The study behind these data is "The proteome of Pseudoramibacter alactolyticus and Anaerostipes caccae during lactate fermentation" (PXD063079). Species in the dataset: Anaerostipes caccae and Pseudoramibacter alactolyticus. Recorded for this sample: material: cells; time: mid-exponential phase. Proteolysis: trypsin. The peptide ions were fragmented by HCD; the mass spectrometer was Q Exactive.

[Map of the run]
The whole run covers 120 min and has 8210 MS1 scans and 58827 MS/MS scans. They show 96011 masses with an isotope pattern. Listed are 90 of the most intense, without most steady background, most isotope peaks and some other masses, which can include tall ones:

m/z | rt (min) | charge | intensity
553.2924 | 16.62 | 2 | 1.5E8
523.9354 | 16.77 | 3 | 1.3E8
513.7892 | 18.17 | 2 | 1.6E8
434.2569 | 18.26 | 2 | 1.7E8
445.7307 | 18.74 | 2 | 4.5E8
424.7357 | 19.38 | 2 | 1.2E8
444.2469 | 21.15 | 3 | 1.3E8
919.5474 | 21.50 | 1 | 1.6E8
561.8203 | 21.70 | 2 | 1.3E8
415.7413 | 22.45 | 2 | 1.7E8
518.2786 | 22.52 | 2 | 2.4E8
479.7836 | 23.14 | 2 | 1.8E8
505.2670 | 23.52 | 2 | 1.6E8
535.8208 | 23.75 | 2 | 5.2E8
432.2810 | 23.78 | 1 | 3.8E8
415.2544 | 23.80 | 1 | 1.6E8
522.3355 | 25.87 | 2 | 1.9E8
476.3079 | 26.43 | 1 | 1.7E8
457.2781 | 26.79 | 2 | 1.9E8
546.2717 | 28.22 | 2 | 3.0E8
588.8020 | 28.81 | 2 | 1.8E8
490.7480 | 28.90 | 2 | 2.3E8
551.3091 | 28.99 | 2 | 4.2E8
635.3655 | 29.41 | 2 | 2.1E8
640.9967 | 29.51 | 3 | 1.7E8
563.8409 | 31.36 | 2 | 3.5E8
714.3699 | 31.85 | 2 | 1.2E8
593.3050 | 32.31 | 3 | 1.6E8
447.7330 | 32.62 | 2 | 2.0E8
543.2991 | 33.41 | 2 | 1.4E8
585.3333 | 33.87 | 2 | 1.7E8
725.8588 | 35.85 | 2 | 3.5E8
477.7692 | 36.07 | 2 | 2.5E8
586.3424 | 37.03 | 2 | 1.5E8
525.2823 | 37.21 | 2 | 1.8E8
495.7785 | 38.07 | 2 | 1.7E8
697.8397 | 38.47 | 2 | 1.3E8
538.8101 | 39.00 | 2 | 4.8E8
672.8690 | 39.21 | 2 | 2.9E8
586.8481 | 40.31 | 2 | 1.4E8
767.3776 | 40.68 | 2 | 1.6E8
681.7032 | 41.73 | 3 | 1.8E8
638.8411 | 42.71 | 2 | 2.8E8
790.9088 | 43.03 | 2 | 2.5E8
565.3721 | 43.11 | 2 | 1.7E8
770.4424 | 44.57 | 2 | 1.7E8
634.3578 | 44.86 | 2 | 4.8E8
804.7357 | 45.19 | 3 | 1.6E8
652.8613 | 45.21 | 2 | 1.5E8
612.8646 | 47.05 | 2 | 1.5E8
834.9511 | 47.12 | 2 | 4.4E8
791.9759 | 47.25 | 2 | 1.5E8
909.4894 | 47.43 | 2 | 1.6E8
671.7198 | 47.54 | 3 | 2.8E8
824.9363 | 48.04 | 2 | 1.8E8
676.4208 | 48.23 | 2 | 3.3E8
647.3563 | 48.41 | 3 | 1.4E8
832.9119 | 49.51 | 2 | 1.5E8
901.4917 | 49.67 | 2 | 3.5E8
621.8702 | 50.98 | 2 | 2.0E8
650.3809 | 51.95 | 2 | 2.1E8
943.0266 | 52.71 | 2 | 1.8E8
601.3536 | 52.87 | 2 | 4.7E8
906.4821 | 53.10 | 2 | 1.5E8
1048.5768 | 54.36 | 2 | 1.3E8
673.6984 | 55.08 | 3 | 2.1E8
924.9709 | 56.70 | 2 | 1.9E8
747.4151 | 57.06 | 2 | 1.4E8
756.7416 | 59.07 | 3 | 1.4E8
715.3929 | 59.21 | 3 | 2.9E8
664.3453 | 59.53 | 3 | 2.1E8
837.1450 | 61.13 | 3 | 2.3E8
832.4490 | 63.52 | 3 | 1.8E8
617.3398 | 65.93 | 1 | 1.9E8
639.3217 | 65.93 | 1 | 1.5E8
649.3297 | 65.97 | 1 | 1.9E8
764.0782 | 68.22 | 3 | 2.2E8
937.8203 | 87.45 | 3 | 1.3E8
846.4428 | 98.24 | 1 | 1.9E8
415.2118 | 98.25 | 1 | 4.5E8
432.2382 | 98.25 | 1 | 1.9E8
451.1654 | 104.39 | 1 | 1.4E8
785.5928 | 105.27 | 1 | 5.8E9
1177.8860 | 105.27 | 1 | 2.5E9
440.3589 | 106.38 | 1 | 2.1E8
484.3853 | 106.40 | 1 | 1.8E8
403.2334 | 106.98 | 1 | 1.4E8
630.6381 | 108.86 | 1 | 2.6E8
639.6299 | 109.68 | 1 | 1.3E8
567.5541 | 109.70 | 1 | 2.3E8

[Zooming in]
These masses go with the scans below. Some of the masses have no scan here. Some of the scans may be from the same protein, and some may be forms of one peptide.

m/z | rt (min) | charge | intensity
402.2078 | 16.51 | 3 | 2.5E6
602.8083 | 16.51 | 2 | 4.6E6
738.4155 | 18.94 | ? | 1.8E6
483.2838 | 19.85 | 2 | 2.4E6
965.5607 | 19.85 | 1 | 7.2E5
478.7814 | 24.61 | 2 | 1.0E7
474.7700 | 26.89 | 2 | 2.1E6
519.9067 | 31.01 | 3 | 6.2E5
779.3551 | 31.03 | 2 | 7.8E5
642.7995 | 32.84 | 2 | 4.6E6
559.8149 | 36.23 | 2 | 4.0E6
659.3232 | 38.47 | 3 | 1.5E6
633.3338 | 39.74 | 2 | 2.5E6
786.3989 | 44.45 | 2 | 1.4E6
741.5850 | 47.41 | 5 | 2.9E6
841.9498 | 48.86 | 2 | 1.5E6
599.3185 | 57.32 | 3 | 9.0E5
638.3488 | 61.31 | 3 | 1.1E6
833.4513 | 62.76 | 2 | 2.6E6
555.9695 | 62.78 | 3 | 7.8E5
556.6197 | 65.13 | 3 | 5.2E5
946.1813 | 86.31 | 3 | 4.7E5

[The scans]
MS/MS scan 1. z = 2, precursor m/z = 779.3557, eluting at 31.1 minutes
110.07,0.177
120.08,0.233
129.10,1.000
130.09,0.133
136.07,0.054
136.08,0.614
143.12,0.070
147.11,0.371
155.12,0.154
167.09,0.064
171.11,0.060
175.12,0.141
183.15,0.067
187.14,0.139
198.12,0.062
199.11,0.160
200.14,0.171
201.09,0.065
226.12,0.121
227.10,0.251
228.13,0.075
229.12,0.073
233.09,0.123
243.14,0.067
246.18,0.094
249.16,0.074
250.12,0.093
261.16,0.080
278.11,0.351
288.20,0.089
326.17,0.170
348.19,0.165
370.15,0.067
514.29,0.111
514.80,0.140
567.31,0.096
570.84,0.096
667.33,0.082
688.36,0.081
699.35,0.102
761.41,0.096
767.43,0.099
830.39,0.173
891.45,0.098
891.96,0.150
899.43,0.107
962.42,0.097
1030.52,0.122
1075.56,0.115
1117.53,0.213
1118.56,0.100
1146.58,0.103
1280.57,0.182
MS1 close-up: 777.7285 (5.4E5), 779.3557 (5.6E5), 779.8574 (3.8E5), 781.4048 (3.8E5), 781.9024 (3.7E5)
Candidates, best first:
1. YNYSSLMDHVGSGK: firm
Assignments: 110.07: immonium H; 129.10: y1-H2O; 130.09: y1-NH3; 136.08: immonium Y; 147.11: y1; 250.12: a2; 278.11: b2; 348.19: y4; 699.35: y7; 830.39: y8; 1030.52: y10; 1117.53: y11; 1280.57: y12

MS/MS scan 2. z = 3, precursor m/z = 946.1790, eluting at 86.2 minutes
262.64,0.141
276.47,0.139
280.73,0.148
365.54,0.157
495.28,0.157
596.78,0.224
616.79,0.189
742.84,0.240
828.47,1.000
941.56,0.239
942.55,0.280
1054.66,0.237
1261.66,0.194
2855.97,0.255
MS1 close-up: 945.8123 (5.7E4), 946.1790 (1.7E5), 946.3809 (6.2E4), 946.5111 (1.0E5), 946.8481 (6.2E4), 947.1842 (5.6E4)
Candidates, best first:
1. HSGFVINADNATAADILALIGQVQAAVR picked at isotope +1: tentative
Assignments: 742.84: b15 2+; 828.47: y8; 941.56: y9; 1054.66: y10

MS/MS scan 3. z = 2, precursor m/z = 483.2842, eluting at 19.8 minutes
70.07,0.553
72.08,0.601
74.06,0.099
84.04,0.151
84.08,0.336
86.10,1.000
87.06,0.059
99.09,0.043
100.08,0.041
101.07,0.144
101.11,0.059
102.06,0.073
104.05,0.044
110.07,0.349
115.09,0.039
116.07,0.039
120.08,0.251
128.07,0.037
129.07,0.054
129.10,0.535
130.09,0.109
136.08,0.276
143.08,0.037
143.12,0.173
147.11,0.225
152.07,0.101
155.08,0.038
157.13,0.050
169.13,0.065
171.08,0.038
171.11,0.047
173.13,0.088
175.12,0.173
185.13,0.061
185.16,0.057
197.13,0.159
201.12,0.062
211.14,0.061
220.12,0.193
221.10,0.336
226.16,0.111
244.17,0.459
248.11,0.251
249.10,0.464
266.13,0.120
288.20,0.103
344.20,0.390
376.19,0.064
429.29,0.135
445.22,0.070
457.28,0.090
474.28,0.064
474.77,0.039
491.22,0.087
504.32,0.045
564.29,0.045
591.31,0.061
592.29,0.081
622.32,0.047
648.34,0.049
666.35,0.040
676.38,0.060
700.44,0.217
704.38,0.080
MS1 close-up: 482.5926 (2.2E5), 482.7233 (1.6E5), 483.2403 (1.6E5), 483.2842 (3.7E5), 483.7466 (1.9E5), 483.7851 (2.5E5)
Candidates, best first:
1. QHPVFIPK: good
Assignments: 70.07: immonium P; 72.08: immonium V; 84.04: immonium Q-NH3; 84.08: immonium K-NH3; 86.10: immonium L/I; 101.07: a1; 101.11: immonium K; 110.07: immonium H; 120.08: immonium F; 129.10: y1-H2O; 130.09: y1-NH3; 147.11: y1; 169.13: int PV-CO; 197.13: int PV; 211.14: int IP; 226.16: y2-H2O; 244.17: y2; 248.11: b2-H2O; 249.10: b2-NH3; 266.13: b2; 344.20: int PVF; 445.22: b4-NH3; 474.28: p-H2O 2+; 474.77: p-NH3 2+; 504.32: y4; 591.31: b5-H2O; 592.29: b5-NH3; 700.44: y6

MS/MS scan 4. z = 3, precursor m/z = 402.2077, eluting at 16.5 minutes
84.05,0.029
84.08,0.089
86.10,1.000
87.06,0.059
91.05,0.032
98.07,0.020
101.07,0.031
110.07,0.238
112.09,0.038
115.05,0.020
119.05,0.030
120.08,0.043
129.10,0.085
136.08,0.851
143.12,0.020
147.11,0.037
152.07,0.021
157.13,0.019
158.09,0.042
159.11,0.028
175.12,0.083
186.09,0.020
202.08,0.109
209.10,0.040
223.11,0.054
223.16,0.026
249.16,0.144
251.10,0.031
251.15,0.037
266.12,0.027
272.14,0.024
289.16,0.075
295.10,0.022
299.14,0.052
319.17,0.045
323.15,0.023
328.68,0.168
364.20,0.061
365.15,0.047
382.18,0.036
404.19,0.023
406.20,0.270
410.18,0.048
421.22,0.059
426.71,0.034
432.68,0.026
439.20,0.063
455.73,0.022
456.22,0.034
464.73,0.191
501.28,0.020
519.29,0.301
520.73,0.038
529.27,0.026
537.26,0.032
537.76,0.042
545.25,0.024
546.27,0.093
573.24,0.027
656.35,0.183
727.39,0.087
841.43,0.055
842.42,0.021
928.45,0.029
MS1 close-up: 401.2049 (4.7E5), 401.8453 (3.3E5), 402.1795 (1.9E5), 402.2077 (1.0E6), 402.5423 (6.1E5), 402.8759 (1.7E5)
Candidates, best first:
1. IYSNAHLSGSR: firm
Assignments: 86.10: immonium L/I; 87.06: immonium N; 110.07: immonium H; 112.09: immonium R-NH3; 136.08: immonium Y; 158.09: y1-NH3; 175.12: y1; 186.09: int NA; 202.08: int SN; 209.10: int AH; 223.11: int YS-CO; 223.16: int HL-CO; 249.16: a2; 251.10: int YS; 251.15: int HL; 319.17: y3; 323.15: int NAH; 328.68: y6 2+; 364.20: y7 2+; 406.20: y4; 410.18: int SNAH; 421.22: y8 2+; 455.73: y9-H2O 2+; 456.22: y9-NH3 2+; 464.73: y9 2+; 501.28: y5-H2O; 519.29: y5; 537.26: y10-H2O 2+; 537.76: y10-H2O 2+ iso1; 546.27: y10 2+; 656.35: y6; 727.39: y7; 841.43: y8; 928.45: y9

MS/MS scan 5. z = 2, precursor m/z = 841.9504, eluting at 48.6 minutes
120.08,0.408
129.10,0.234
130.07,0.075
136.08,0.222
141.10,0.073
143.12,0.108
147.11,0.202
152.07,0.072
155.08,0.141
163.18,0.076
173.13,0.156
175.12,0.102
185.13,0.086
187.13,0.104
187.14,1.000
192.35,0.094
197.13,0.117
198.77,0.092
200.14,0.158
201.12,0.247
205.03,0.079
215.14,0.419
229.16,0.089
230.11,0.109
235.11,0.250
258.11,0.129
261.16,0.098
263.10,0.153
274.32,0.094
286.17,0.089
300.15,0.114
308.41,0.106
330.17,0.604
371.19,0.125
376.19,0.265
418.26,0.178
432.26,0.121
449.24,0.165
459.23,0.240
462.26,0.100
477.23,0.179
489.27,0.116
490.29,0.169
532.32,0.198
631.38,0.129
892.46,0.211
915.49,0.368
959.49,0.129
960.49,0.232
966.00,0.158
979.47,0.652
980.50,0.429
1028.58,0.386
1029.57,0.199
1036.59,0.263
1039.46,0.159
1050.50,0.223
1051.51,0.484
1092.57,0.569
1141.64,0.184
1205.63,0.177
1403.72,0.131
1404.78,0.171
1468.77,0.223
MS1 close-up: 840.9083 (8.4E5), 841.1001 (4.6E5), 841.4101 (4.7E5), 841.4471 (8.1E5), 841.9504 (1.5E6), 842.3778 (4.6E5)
Candidates, best first:
1. TIDFLLSNM[Oxidation]VNSAIK picked at isotope +1: firm
Assignments: 120.08: immonium F; 129.10: y1-H2O; 147.11: y1; 173.13: int LS-CO; 185.13: int AI; 187.14: a2; 197.13: b2-H2O; 201.12: int LS; 215.14: b2; 235.11: int DF-CO; 261.16: int FL; 263.10: int DF; 330.17: b3; 376.19: int IDF; 418.26: y4; 449.24: a4; 459.23: b4-H2O; 477.23: b4; 489.27: int IDFL; 631.38: y6; 892.46: y8; 915.49: y9-CH4SO; 1051.51: b9; 1092.57: y10

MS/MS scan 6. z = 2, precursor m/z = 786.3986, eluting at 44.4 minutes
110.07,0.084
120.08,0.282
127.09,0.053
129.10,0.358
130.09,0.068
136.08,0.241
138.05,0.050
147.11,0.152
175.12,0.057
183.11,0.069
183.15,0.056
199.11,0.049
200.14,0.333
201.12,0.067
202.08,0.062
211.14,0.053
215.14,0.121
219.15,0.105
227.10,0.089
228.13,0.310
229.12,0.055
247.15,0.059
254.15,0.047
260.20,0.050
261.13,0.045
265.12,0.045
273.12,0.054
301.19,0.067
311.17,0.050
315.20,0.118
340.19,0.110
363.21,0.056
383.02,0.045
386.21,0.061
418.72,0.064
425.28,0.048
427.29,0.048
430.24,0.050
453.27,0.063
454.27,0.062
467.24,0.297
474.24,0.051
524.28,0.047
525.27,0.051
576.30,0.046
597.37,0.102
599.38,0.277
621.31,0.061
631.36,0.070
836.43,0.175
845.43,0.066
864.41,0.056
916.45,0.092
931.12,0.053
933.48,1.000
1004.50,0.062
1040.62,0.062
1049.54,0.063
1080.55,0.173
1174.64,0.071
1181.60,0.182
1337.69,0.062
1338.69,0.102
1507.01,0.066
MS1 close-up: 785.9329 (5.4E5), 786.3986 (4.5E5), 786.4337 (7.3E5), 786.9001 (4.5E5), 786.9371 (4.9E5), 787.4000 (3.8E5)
Candidates, best first:
1. GGLYTFPPYISGSGR: firm
Assignments: 120.08: immonium F; 136.08: immonium Y; 175.12: y1; 183.11: int IS-H2O; 200.14: a3; 201.12: int IS; 202.08: int GSG; 228.13: b3; 261.13: int PY; 265.12: int YT; 418.72: y8 2+; 467.24: y9 2+; 474.24: b5-H2O; 525.27: int LYTF; 621.31: b6-H2O; 836.43: y8; 916.45: y9-NH3; 933.48: y9; 1080.55: y10; 1181.60: y11

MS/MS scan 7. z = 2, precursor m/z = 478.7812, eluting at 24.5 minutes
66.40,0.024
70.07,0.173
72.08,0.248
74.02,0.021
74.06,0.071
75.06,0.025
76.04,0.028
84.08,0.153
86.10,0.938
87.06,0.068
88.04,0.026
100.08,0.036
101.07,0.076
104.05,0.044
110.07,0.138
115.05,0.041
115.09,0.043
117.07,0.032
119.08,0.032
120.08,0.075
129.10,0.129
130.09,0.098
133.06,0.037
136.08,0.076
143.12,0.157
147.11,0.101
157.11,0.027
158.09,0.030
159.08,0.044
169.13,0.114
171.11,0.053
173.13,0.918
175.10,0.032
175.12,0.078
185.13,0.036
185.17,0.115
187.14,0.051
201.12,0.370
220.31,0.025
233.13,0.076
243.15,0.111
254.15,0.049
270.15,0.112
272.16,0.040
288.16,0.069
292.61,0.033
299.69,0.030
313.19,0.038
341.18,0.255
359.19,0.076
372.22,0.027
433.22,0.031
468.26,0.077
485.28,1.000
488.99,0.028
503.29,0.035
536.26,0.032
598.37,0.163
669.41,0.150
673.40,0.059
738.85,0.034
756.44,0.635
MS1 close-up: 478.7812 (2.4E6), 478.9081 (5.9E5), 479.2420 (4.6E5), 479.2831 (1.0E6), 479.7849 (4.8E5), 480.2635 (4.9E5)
Candidates, best first:
1. SLSALPVGGR: firm
Assignments: 70.07: immonium P; 72.08: immonium V; 86.10: immonium L/I; 87.06: int GG-CO; 115.05: int GG; 157.11: y1-H2O; 158.09: y1-NH3; 159.08: int SA; 173.13: a2; 175.12: y1; 185.13: int AL; 201.12: b2; 243.15: y5 2+; 254.15: int PVG; 270.15: b3-H2O; 272.16: int LSA; 288.16: b3; 299.69: y6 2+; 341.18: b4-H2O; 359.19: b4; 468.26: y5-NH3; 485.28: y5; 598.37: y6; 669.41: y7; 756.44: y8

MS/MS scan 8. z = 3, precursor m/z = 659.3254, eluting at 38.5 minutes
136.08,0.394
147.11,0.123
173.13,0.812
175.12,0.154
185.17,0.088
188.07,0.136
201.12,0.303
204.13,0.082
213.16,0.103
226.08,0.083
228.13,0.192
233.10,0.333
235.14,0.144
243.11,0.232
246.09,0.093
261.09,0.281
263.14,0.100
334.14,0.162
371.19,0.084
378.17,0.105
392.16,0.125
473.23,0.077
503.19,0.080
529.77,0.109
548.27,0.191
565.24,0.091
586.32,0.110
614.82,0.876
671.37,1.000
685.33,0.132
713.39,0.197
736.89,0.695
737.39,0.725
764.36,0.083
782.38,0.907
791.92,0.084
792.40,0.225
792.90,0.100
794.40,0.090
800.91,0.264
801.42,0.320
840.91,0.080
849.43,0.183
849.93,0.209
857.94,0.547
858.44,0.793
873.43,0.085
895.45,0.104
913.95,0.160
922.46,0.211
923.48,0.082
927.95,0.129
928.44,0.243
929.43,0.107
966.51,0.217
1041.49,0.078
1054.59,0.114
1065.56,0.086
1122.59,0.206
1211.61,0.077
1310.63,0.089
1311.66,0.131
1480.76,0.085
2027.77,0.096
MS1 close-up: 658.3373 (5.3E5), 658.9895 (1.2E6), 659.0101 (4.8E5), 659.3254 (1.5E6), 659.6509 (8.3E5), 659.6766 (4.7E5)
Candidates, best first:
1. MENQMLGLINAGEENRR picked at isotope +1: firm
Assignments: 175.12: y1; 228.13: int IN; 233.10: a2; 243.11: int NQ; 261.09: b2; 473.23: y8 2+; 503.19: b4; 529.77: y9 2+; 586.32: y10 2+; 614.82: y11 2+; 671.37: y12 2+; 736.89: y13 2+; 737.39: y13 2+ iso1; 791.92: y14-H2O 2+; 792.40: y14-NH3 2+; 800.91: y14 2+; 801.42: y14 2+ iso1; 849.43: y15-NH3 2+; 849.93: y15-NH3 2+ iso1; 857.94: y15 2+; 858.44: y15 2+ iso1; 913.95: y16-NH3 2+; 922.46: y16 2+; 1211.61: y11-NH3

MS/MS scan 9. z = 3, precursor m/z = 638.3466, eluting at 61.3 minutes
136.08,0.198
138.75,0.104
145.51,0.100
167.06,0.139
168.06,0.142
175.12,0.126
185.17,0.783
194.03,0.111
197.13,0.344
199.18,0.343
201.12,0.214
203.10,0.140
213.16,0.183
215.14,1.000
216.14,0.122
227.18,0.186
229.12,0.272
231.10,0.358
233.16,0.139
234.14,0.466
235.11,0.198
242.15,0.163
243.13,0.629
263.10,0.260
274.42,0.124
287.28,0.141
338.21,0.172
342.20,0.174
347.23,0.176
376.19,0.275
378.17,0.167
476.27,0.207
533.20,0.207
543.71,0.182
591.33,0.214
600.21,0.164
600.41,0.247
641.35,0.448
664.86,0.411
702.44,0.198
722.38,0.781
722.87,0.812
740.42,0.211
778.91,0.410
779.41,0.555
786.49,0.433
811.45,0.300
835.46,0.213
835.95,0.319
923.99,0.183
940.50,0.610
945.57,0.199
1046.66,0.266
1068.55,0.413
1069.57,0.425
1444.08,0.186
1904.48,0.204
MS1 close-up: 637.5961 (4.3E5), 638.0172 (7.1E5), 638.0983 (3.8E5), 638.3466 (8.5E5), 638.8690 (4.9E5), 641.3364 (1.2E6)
Candidates, best first:
1. ELLIDFIQEAVSHNRK picked at isotope +1: firm
Assignments: 215.14: a2; 243.13: b2; 338.21: b3-H2O; 342.20: int LID; 376.19: int IDF; 591.33: y10 2+; 641.35: y5; 664.86: y11 2+; 722.38: y12 2+; 722.87: y12 2+ iso1; 740.42: y6; 778.91: y13 2+; 779.41: y13 2+ iso1; 811.45: y7; 835.46: y14 2+; 835.95: y14 2+ iso1; 940.50: y8; 1068.55: y9

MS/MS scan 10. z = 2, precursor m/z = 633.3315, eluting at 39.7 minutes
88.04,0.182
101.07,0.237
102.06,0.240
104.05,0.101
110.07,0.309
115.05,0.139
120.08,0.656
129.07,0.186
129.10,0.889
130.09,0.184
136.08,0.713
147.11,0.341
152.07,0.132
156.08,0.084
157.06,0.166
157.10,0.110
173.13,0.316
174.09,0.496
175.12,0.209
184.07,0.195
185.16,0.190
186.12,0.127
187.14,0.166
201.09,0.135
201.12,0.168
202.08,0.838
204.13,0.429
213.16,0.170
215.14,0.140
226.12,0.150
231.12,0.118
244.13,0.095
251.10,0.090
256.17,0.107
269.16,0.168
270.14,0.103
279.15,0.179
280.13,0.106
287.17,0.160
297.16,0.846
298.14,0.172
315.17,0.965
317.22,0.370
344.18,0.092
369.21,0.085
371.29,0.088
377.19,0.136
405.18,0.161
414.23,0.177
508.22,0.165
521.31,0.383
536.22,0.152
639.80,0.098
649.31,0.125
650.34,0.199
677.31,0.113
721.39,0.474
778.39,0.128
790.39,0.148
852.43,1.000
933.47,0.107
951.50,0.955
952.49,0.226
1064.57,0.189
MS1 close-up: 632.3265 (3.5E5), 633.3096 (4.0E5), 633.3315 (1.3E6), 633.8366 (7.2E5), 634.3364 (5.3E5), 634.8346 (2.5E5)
Candidates, best first:
1. NSIVMAEGFIGK: firm
Assignments: 102.06: immonium E; 104.05: immonium M; 120.08: immonium F; 129.10: y1-H2O; 130.09: y1-NH3; 147.11: y1; 173.13: int SI-CO; 174.09: a2; 184.07: b2-H2O; 185.16: int IV-CO; 186.12: y2-H2O; 201.09: int AE; 201.12: int SI; 202.08: b2; 204.13: y2; 213.16: int IV; 231.12: int VM; 287.17: a3; 297.16: b3-H2O; 298.14: b3-NH3; 315.17: b3; 317.22: y3; 405.18: int AEGF; 414.23: b4; 521.31: y5; 721.39: y7; 852.43: y8; 951.50: y9; 1064.57: y10

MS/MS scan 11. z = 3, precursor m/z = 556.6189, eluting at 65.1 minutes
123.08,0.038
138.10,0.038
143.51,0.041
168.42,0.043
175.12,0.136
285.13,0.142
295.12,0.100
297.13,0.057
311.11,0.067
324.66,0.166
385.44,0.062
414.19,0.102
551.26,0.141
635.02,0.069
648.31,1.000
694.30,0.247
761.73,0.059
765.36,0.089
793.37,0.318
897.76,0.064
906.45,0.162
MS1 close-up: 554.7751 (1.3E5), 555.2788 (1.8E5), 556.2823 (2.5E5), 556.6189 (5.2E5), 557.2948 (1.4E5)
Candidates, best first:
1. HFFFDVLIPNFDR picked at isotope +1: firm
Assignments: 175.12: y1; 285.13: b2; 324.66: y5 2+; 414.19: b3-H2O; 551.26: y4; 648.31: y5; 694.30: b5; 793.37: b6; 906.45: b7

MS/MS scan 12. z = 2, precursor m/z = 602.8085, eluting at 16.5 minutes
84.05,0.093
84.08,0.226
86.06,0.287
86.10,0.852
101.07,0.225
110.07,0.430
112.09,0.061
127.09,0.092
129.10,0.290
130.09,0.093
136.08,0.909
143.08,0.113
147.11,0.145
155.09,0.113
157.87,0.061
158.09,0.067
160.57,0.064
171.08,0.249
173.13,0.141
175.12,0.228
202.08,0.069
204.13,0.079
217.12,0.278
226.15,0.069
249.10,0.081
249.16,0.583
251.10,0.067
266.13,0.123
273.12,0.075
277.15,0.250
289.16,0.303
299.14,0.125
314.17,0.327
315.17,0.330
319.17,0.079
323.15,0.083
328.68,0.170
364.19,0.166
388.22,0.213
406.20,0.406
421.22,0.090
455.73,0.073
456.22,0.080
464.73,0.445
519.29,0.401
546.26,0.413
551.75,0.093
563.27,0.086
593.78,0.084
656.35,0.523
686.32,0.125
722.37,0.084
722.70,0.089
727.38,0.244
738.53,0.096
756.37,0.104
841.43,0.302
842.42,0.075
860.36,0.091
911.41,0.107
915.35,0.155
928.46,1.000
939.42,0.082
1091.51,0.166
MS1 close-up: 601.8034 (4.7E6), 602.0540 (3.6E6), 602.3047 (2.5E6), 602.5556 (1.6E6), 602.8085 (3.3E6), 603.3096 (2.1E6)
The same neutral mass as scan 4, in a different charge state and at about the same time. The peaks in common include scan 4's y6, y6 2+, y7, y8, y8 2+, y9, y9 2+ and y10 2+.
Candidates, best first:
1. IYSNAHLSGSR: firm
Assignments: 86.10: immonium L/I; 110.07: immonium H; 112.09: immonium R-NH3; 136.08: immonium Y; 158.09: y1-NH3; 175.12: y1; 202.08: int SN; 249.16: a2; 251.10: int YS; 273.12: int SNA; 277.15: b2; 319.17: y3; 323.15: int NAH; 328.68: y6 2+; 364.19: b3; 406.20: y4; 421.22: y8 2+; 455.73: y9-H2O 2+; 456.22: y9-NH3 2+; 464.73: y9 2+; 519.29: y5; 546.26: y10 2+; 656.35: y6; 686.32: b6; 727.38: y7; 841.43: y8; 928.46: y9; 1091.51: y10

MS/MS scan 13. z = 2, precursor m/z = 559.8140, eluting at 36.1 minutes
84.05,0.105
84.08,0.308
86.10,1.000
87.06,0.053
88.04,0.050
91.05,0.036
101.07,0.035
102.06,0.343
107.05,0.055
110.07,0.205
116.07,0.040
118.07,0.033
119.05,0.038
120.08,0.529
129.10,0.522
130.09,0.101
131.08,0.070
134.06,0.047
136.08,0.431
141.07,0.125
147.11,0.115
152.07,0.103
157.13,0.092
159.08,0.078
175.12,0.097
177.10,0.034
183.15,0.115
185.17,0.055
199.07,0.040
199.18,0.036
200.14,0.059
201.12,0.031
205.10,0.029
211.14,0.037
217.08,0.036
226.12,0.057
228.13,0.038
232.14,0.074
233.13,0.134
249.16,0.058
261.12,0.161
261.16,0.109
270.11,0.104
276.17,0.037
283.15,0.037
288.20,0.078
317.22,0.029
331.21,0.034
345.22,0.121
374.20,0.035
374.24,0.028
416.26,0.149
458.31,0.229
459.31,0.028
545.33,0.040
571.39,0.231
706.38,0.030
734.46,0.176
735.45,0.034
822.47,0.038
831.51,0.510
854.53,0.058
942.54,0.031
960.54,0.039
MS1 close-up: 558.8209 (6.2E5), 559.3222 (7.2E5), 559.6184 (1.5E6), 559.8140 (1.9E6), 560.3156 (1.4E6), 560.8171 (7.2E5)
Candidates, best first:
1. ASEPYILLGR: firm
Assignments: 84.05: immonium E-H2O; 86.10: immonium L/I; 102.06: immonium E; 131.08: a2; 136.08: immonium Y; 141.07: b2-H2O; 159.08: b2; 175.12: y1; 199.07: int SE-H2O; 217.08: int SE; 232.14: y2; 233.13: int PY-CO; 261.12: int PY; 270.11: b3-H2O; 345.22: y3; 416.26: y7 2+; 458.31: y4; 571.39: y5; 734.46: y6; 831.51: y7; 942.54: y8-H2O; 960.54: y8

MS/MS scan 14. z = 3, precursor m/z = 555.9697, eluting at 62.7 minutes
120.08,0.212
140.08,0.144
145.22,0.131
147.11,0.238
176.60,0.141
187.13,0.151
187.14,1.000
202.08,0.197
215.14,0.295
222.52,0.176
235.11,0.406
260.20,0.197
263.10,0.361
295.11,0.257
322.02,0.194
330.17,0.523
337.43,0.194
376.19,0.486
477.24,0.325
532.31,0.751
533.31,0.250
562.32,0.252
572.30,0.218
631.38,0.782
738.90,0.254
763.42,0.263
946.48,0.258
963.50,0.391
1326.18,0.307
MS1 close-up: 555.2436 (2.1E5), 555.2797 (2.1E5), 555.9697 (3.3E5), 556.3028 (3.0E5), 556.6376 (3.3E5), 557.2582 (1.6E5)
Candidates, best first:
1. TIDFLLSNMVNSAIK: firm
Assignments: 120.08: immonium F; 147.11: y1; 187.14: a2; 202.08: int SN; 215.14: b2; 235.11: int DF-CO; 260.20: y2; 263.10: int DF; 330.17: b3; 376.19: int IDF; 477.24: b4; 532.31: y5; 572.30: b5-H2O; 631.38: y6; 946.48: y9-NH3; 963.50: y9

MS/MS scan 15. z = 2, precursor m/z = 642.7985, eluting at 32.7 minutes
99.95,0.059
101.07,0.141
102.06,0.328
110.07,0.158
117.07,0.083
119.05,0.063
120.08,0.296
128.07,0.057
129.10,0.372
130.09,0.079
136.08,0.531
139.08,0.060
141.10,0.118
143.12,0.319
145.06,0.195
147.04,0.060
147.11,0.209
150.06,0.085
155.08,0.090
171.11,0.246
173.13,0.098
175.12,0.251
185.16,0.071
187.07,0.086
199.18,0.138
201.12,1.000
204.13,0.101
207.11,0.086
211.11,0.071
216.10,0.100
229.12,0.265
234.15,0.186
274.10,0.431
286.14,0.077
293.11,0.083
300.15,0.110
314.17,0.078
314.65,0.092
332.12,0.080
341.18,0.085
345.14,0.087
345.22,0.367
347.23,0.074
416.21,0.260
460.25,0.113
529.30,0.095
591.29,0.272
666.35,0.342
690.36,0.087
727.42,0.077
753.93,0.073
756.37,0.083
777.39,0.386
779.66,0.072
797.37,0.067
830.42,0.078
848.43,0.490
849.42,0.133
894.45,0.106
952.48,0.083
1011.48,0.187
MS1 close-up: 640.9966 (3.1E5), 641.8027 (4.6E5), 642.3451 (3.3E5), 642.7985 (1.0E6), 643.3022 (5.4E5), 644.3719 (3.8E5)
Candidates, best first:
1. SGEYASVMDGLR: firm
Assignments: 102.06: immonium E; 117.07: a2; 136.08: immonium Y; 145.06: b2; 175.12: y1; 274.10: b3; 345.22: y3; 460.25: y4; 591.29: y5; 690.36: y6; 777.39: y7; 830.42: y8-H2O; 848.43: y8

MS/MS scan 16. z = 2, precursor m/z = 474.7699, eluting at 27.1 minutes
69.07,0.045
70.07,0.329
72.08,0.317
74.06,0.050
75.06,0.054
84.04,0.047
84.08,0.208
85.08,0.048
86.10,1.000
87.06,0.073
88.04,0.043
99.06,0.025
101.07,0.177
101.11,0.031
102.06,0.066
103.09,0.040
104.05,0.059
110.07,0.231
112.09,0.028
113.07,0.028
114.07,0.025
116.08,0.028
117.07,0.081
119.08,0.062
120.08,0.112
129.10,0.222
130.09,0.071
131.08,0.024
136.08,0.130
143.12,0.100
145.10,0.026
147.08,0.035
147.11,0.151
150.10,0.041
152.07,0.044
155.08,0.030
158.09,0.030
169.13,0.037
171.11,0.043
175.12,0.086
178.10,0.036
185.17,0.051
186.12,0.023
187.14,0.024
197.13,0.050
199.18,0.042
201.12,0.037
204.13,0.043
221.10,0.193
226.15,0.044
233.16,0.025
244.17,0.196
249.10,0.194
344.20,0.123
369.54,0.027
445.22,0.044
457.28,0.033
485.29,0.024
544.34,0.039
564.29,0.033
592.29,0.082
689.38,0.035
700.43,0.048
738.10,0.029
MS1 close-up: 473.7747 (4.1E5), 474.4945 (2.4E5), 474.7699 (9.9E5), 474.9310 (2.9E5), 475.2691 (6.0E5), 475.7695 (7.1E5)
Compared with scan 3, this peptide measures about 17.03 Da lighter. Recurring here: scan 3's y1, y2 and y6. Shifted by that mass: that scan's b2 to 249.10.
Candidates, best first:
1. [Gln->pyro-Glu]-QHPVFIPK: firm
Assignments: 70.07: immonium P; 72.08: immonium V; 84.04: a1; 84.08: immonium K-NH3; 86.10: immonium L/I; 101.07: immonium Q; 101.11: immonium K; 110.07: immonium H; 120.08: immonium F; 129.10: y1-H2O; 130.09: y1-NH3; 147.11: y1; 169.13: int PV-CO; 197.13: int PV; 221.10: a2; 226.15: y2-H2O; 244.17: y2; 249.10: b2; 344.20: int PVF; 445.22: b4; 564.29: a5; 592.29: b5; 700.43: y6

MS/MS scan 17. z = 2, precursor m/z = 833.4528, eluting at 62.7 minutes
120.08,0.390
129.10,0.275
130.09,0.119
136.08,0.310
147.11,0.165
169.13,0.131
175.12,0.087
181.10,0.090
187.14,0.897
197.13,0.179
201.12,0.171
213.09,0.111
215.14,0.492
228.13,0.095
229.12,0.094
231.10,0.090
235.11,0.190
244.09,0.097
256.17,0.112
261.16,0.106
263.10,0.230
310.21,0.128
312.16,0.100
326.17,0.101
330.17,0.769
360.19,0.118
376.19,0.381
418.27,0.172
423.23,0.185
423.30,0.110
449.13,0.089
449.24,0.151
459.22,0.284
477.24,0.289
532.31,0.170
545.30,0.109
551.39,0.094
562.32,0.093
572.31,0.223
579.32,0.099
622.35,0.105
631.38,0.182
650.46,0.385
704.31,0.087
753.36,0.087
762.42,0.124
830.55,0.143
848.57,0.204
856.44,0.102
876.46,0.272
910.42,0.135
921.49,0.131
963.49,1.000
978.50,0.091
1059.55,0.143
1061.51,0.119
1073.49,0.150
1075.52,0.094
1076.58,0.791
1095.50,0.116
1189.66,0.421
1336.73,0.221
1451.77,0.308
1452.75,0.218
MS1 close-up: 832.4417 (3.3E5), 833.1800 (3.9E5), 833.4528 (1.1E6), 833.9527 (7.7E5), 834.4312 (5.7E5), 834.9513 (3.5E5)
Same neutral mass as scan 14, in a different charge state and at about the same time. The peaks in common include scan 14's b2, b3, b4, y1, y5, y6 and y9.
Candidates, best first:
1. TIDFLLSNMVNSAIK: firm
Assignments: 120.08: immonium F; 129.10: y1-H2O; 130.09: y1-NH3; 147.11: y1; 187.14: a2; 197.13: b2-H2O; 201.12: int LS; 215.14: b2; 229.12: int ID; 235.11: int DF-CO; 261.16: int FL; 263.10: int DF; 312.16: b3-H2O; 330.17: b3; 376.19: int IDF; 418.27: y4; 449.24: a4; 459.22: b4-H2O; 477.24: b4; 532.31: y5; 572.31: b5-H2O; 631.38: y6; 762.42: y7; 876.46: y8; 963.49: y9; 1059.55: y10-NH3; 1076.58: y10; 1189.66: y11; 1336.73: y12; 1451.77: y13

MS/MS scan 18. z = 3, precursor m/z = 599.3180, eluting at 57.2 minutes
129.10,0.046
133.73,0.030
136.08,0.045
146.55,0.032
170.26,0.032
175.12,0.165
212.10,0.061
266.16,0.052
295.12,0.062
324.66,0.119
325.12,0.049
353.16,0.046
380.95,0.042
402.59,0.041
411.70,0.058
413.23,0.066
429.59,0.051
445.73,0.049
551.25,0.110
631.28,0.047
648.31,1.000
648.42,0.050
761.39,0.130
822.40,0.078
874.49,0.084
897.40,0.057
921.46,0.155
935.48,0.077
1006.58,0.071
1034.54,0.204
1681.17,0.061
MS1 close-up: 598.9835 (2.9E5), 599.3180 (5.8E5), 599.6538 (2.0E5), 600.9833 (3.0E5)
Candidates, best first:
1. KHFFFDVLIPNFDR picked at isotope +1: firm
Assignments: 175.12: y1; 212.10: int PN; 266.16: b2; 324.66: y5 2+; 411.70: b6 2+; 413.23: b3; 551.25: y4; 631.28: y5-NH3; 648.31: y5; 761.39: y6; 822.40: b6; 921.46: b7; 1034.54: b8

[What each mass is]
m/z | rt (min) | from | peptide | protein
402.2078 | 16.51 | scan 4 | IYSNAHLSGSR | glgD
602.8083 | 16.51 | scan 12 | IYSNAHLSGSR | glgD
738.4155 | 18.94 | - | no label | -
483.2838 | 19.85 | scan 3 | QHPVFIPK | glgD
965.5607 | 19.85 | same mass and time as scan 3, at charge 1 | QHPVFIPK | glgD
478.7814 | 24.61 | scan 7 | SLSALPVGGR | glgD
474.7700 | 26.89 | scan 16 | [Gln->pyro-Glu]-QHPVFIPK | glgD
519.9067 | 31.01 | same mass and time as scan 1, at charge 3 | YNYSSLMDHVGSGK | glgD
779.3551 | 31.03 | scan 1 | YNYSSLMDHVGSGK | glgD
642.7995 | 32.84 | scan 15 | SGEYASVMDGLR | glgD
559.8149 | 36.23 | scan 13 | ASEPYILLGR | glgD
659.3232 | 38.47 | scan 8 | MENQMLGLINAGEENRR picked at isotope +1 | glgD
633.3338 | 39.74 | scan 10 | NSIVMAEGFIGK | glgD
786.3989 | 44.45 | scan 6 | GGLYTFPPYISGSGR | glgD
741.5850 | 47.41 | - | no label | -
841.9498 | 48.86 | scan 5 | TIDFLLSNM[Oxidation]VNSAIK picked at isotope +1 | glgD
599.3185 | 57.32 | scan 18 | KHFFFDVLIPNFDR picked at isotope +1 | glgD
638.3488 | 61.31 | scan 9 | ELLIDFIQEAVSHNRK picked at isotope +1 | glgD
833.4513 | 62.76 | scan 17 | TIDFLLSNMVNSAIK | glgD
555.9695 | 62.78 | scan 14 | TIDFLLSNMVNSAIK | glgD
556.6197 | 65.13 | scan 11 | HFFFDVLIPNFDR picked at isotope +1 | glgD
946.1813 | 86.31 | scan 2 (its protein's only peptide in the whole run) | HSGFVINADNATAADILALIGQVQAAVR picked at isotope +1 (uncertain) | murB, if the peptide is right (rests on one peptide)

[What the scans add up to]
- Scans 1, 3, 4, 5, 6, 7, 8, 9, 10, 11, 12, 13, 14, 15, 16, 17 and 18: 13 peptides of Glucose-1-phosphate adenylyltransferase, GlgD subunit (glgD, B0M9V9, Anaerostipes caccae). These scans cover residues 1-17, 26-35, 38-52, 60-73, 82-108, 117-126, 203-231, 327-338 and 353-371 of its 377 residues.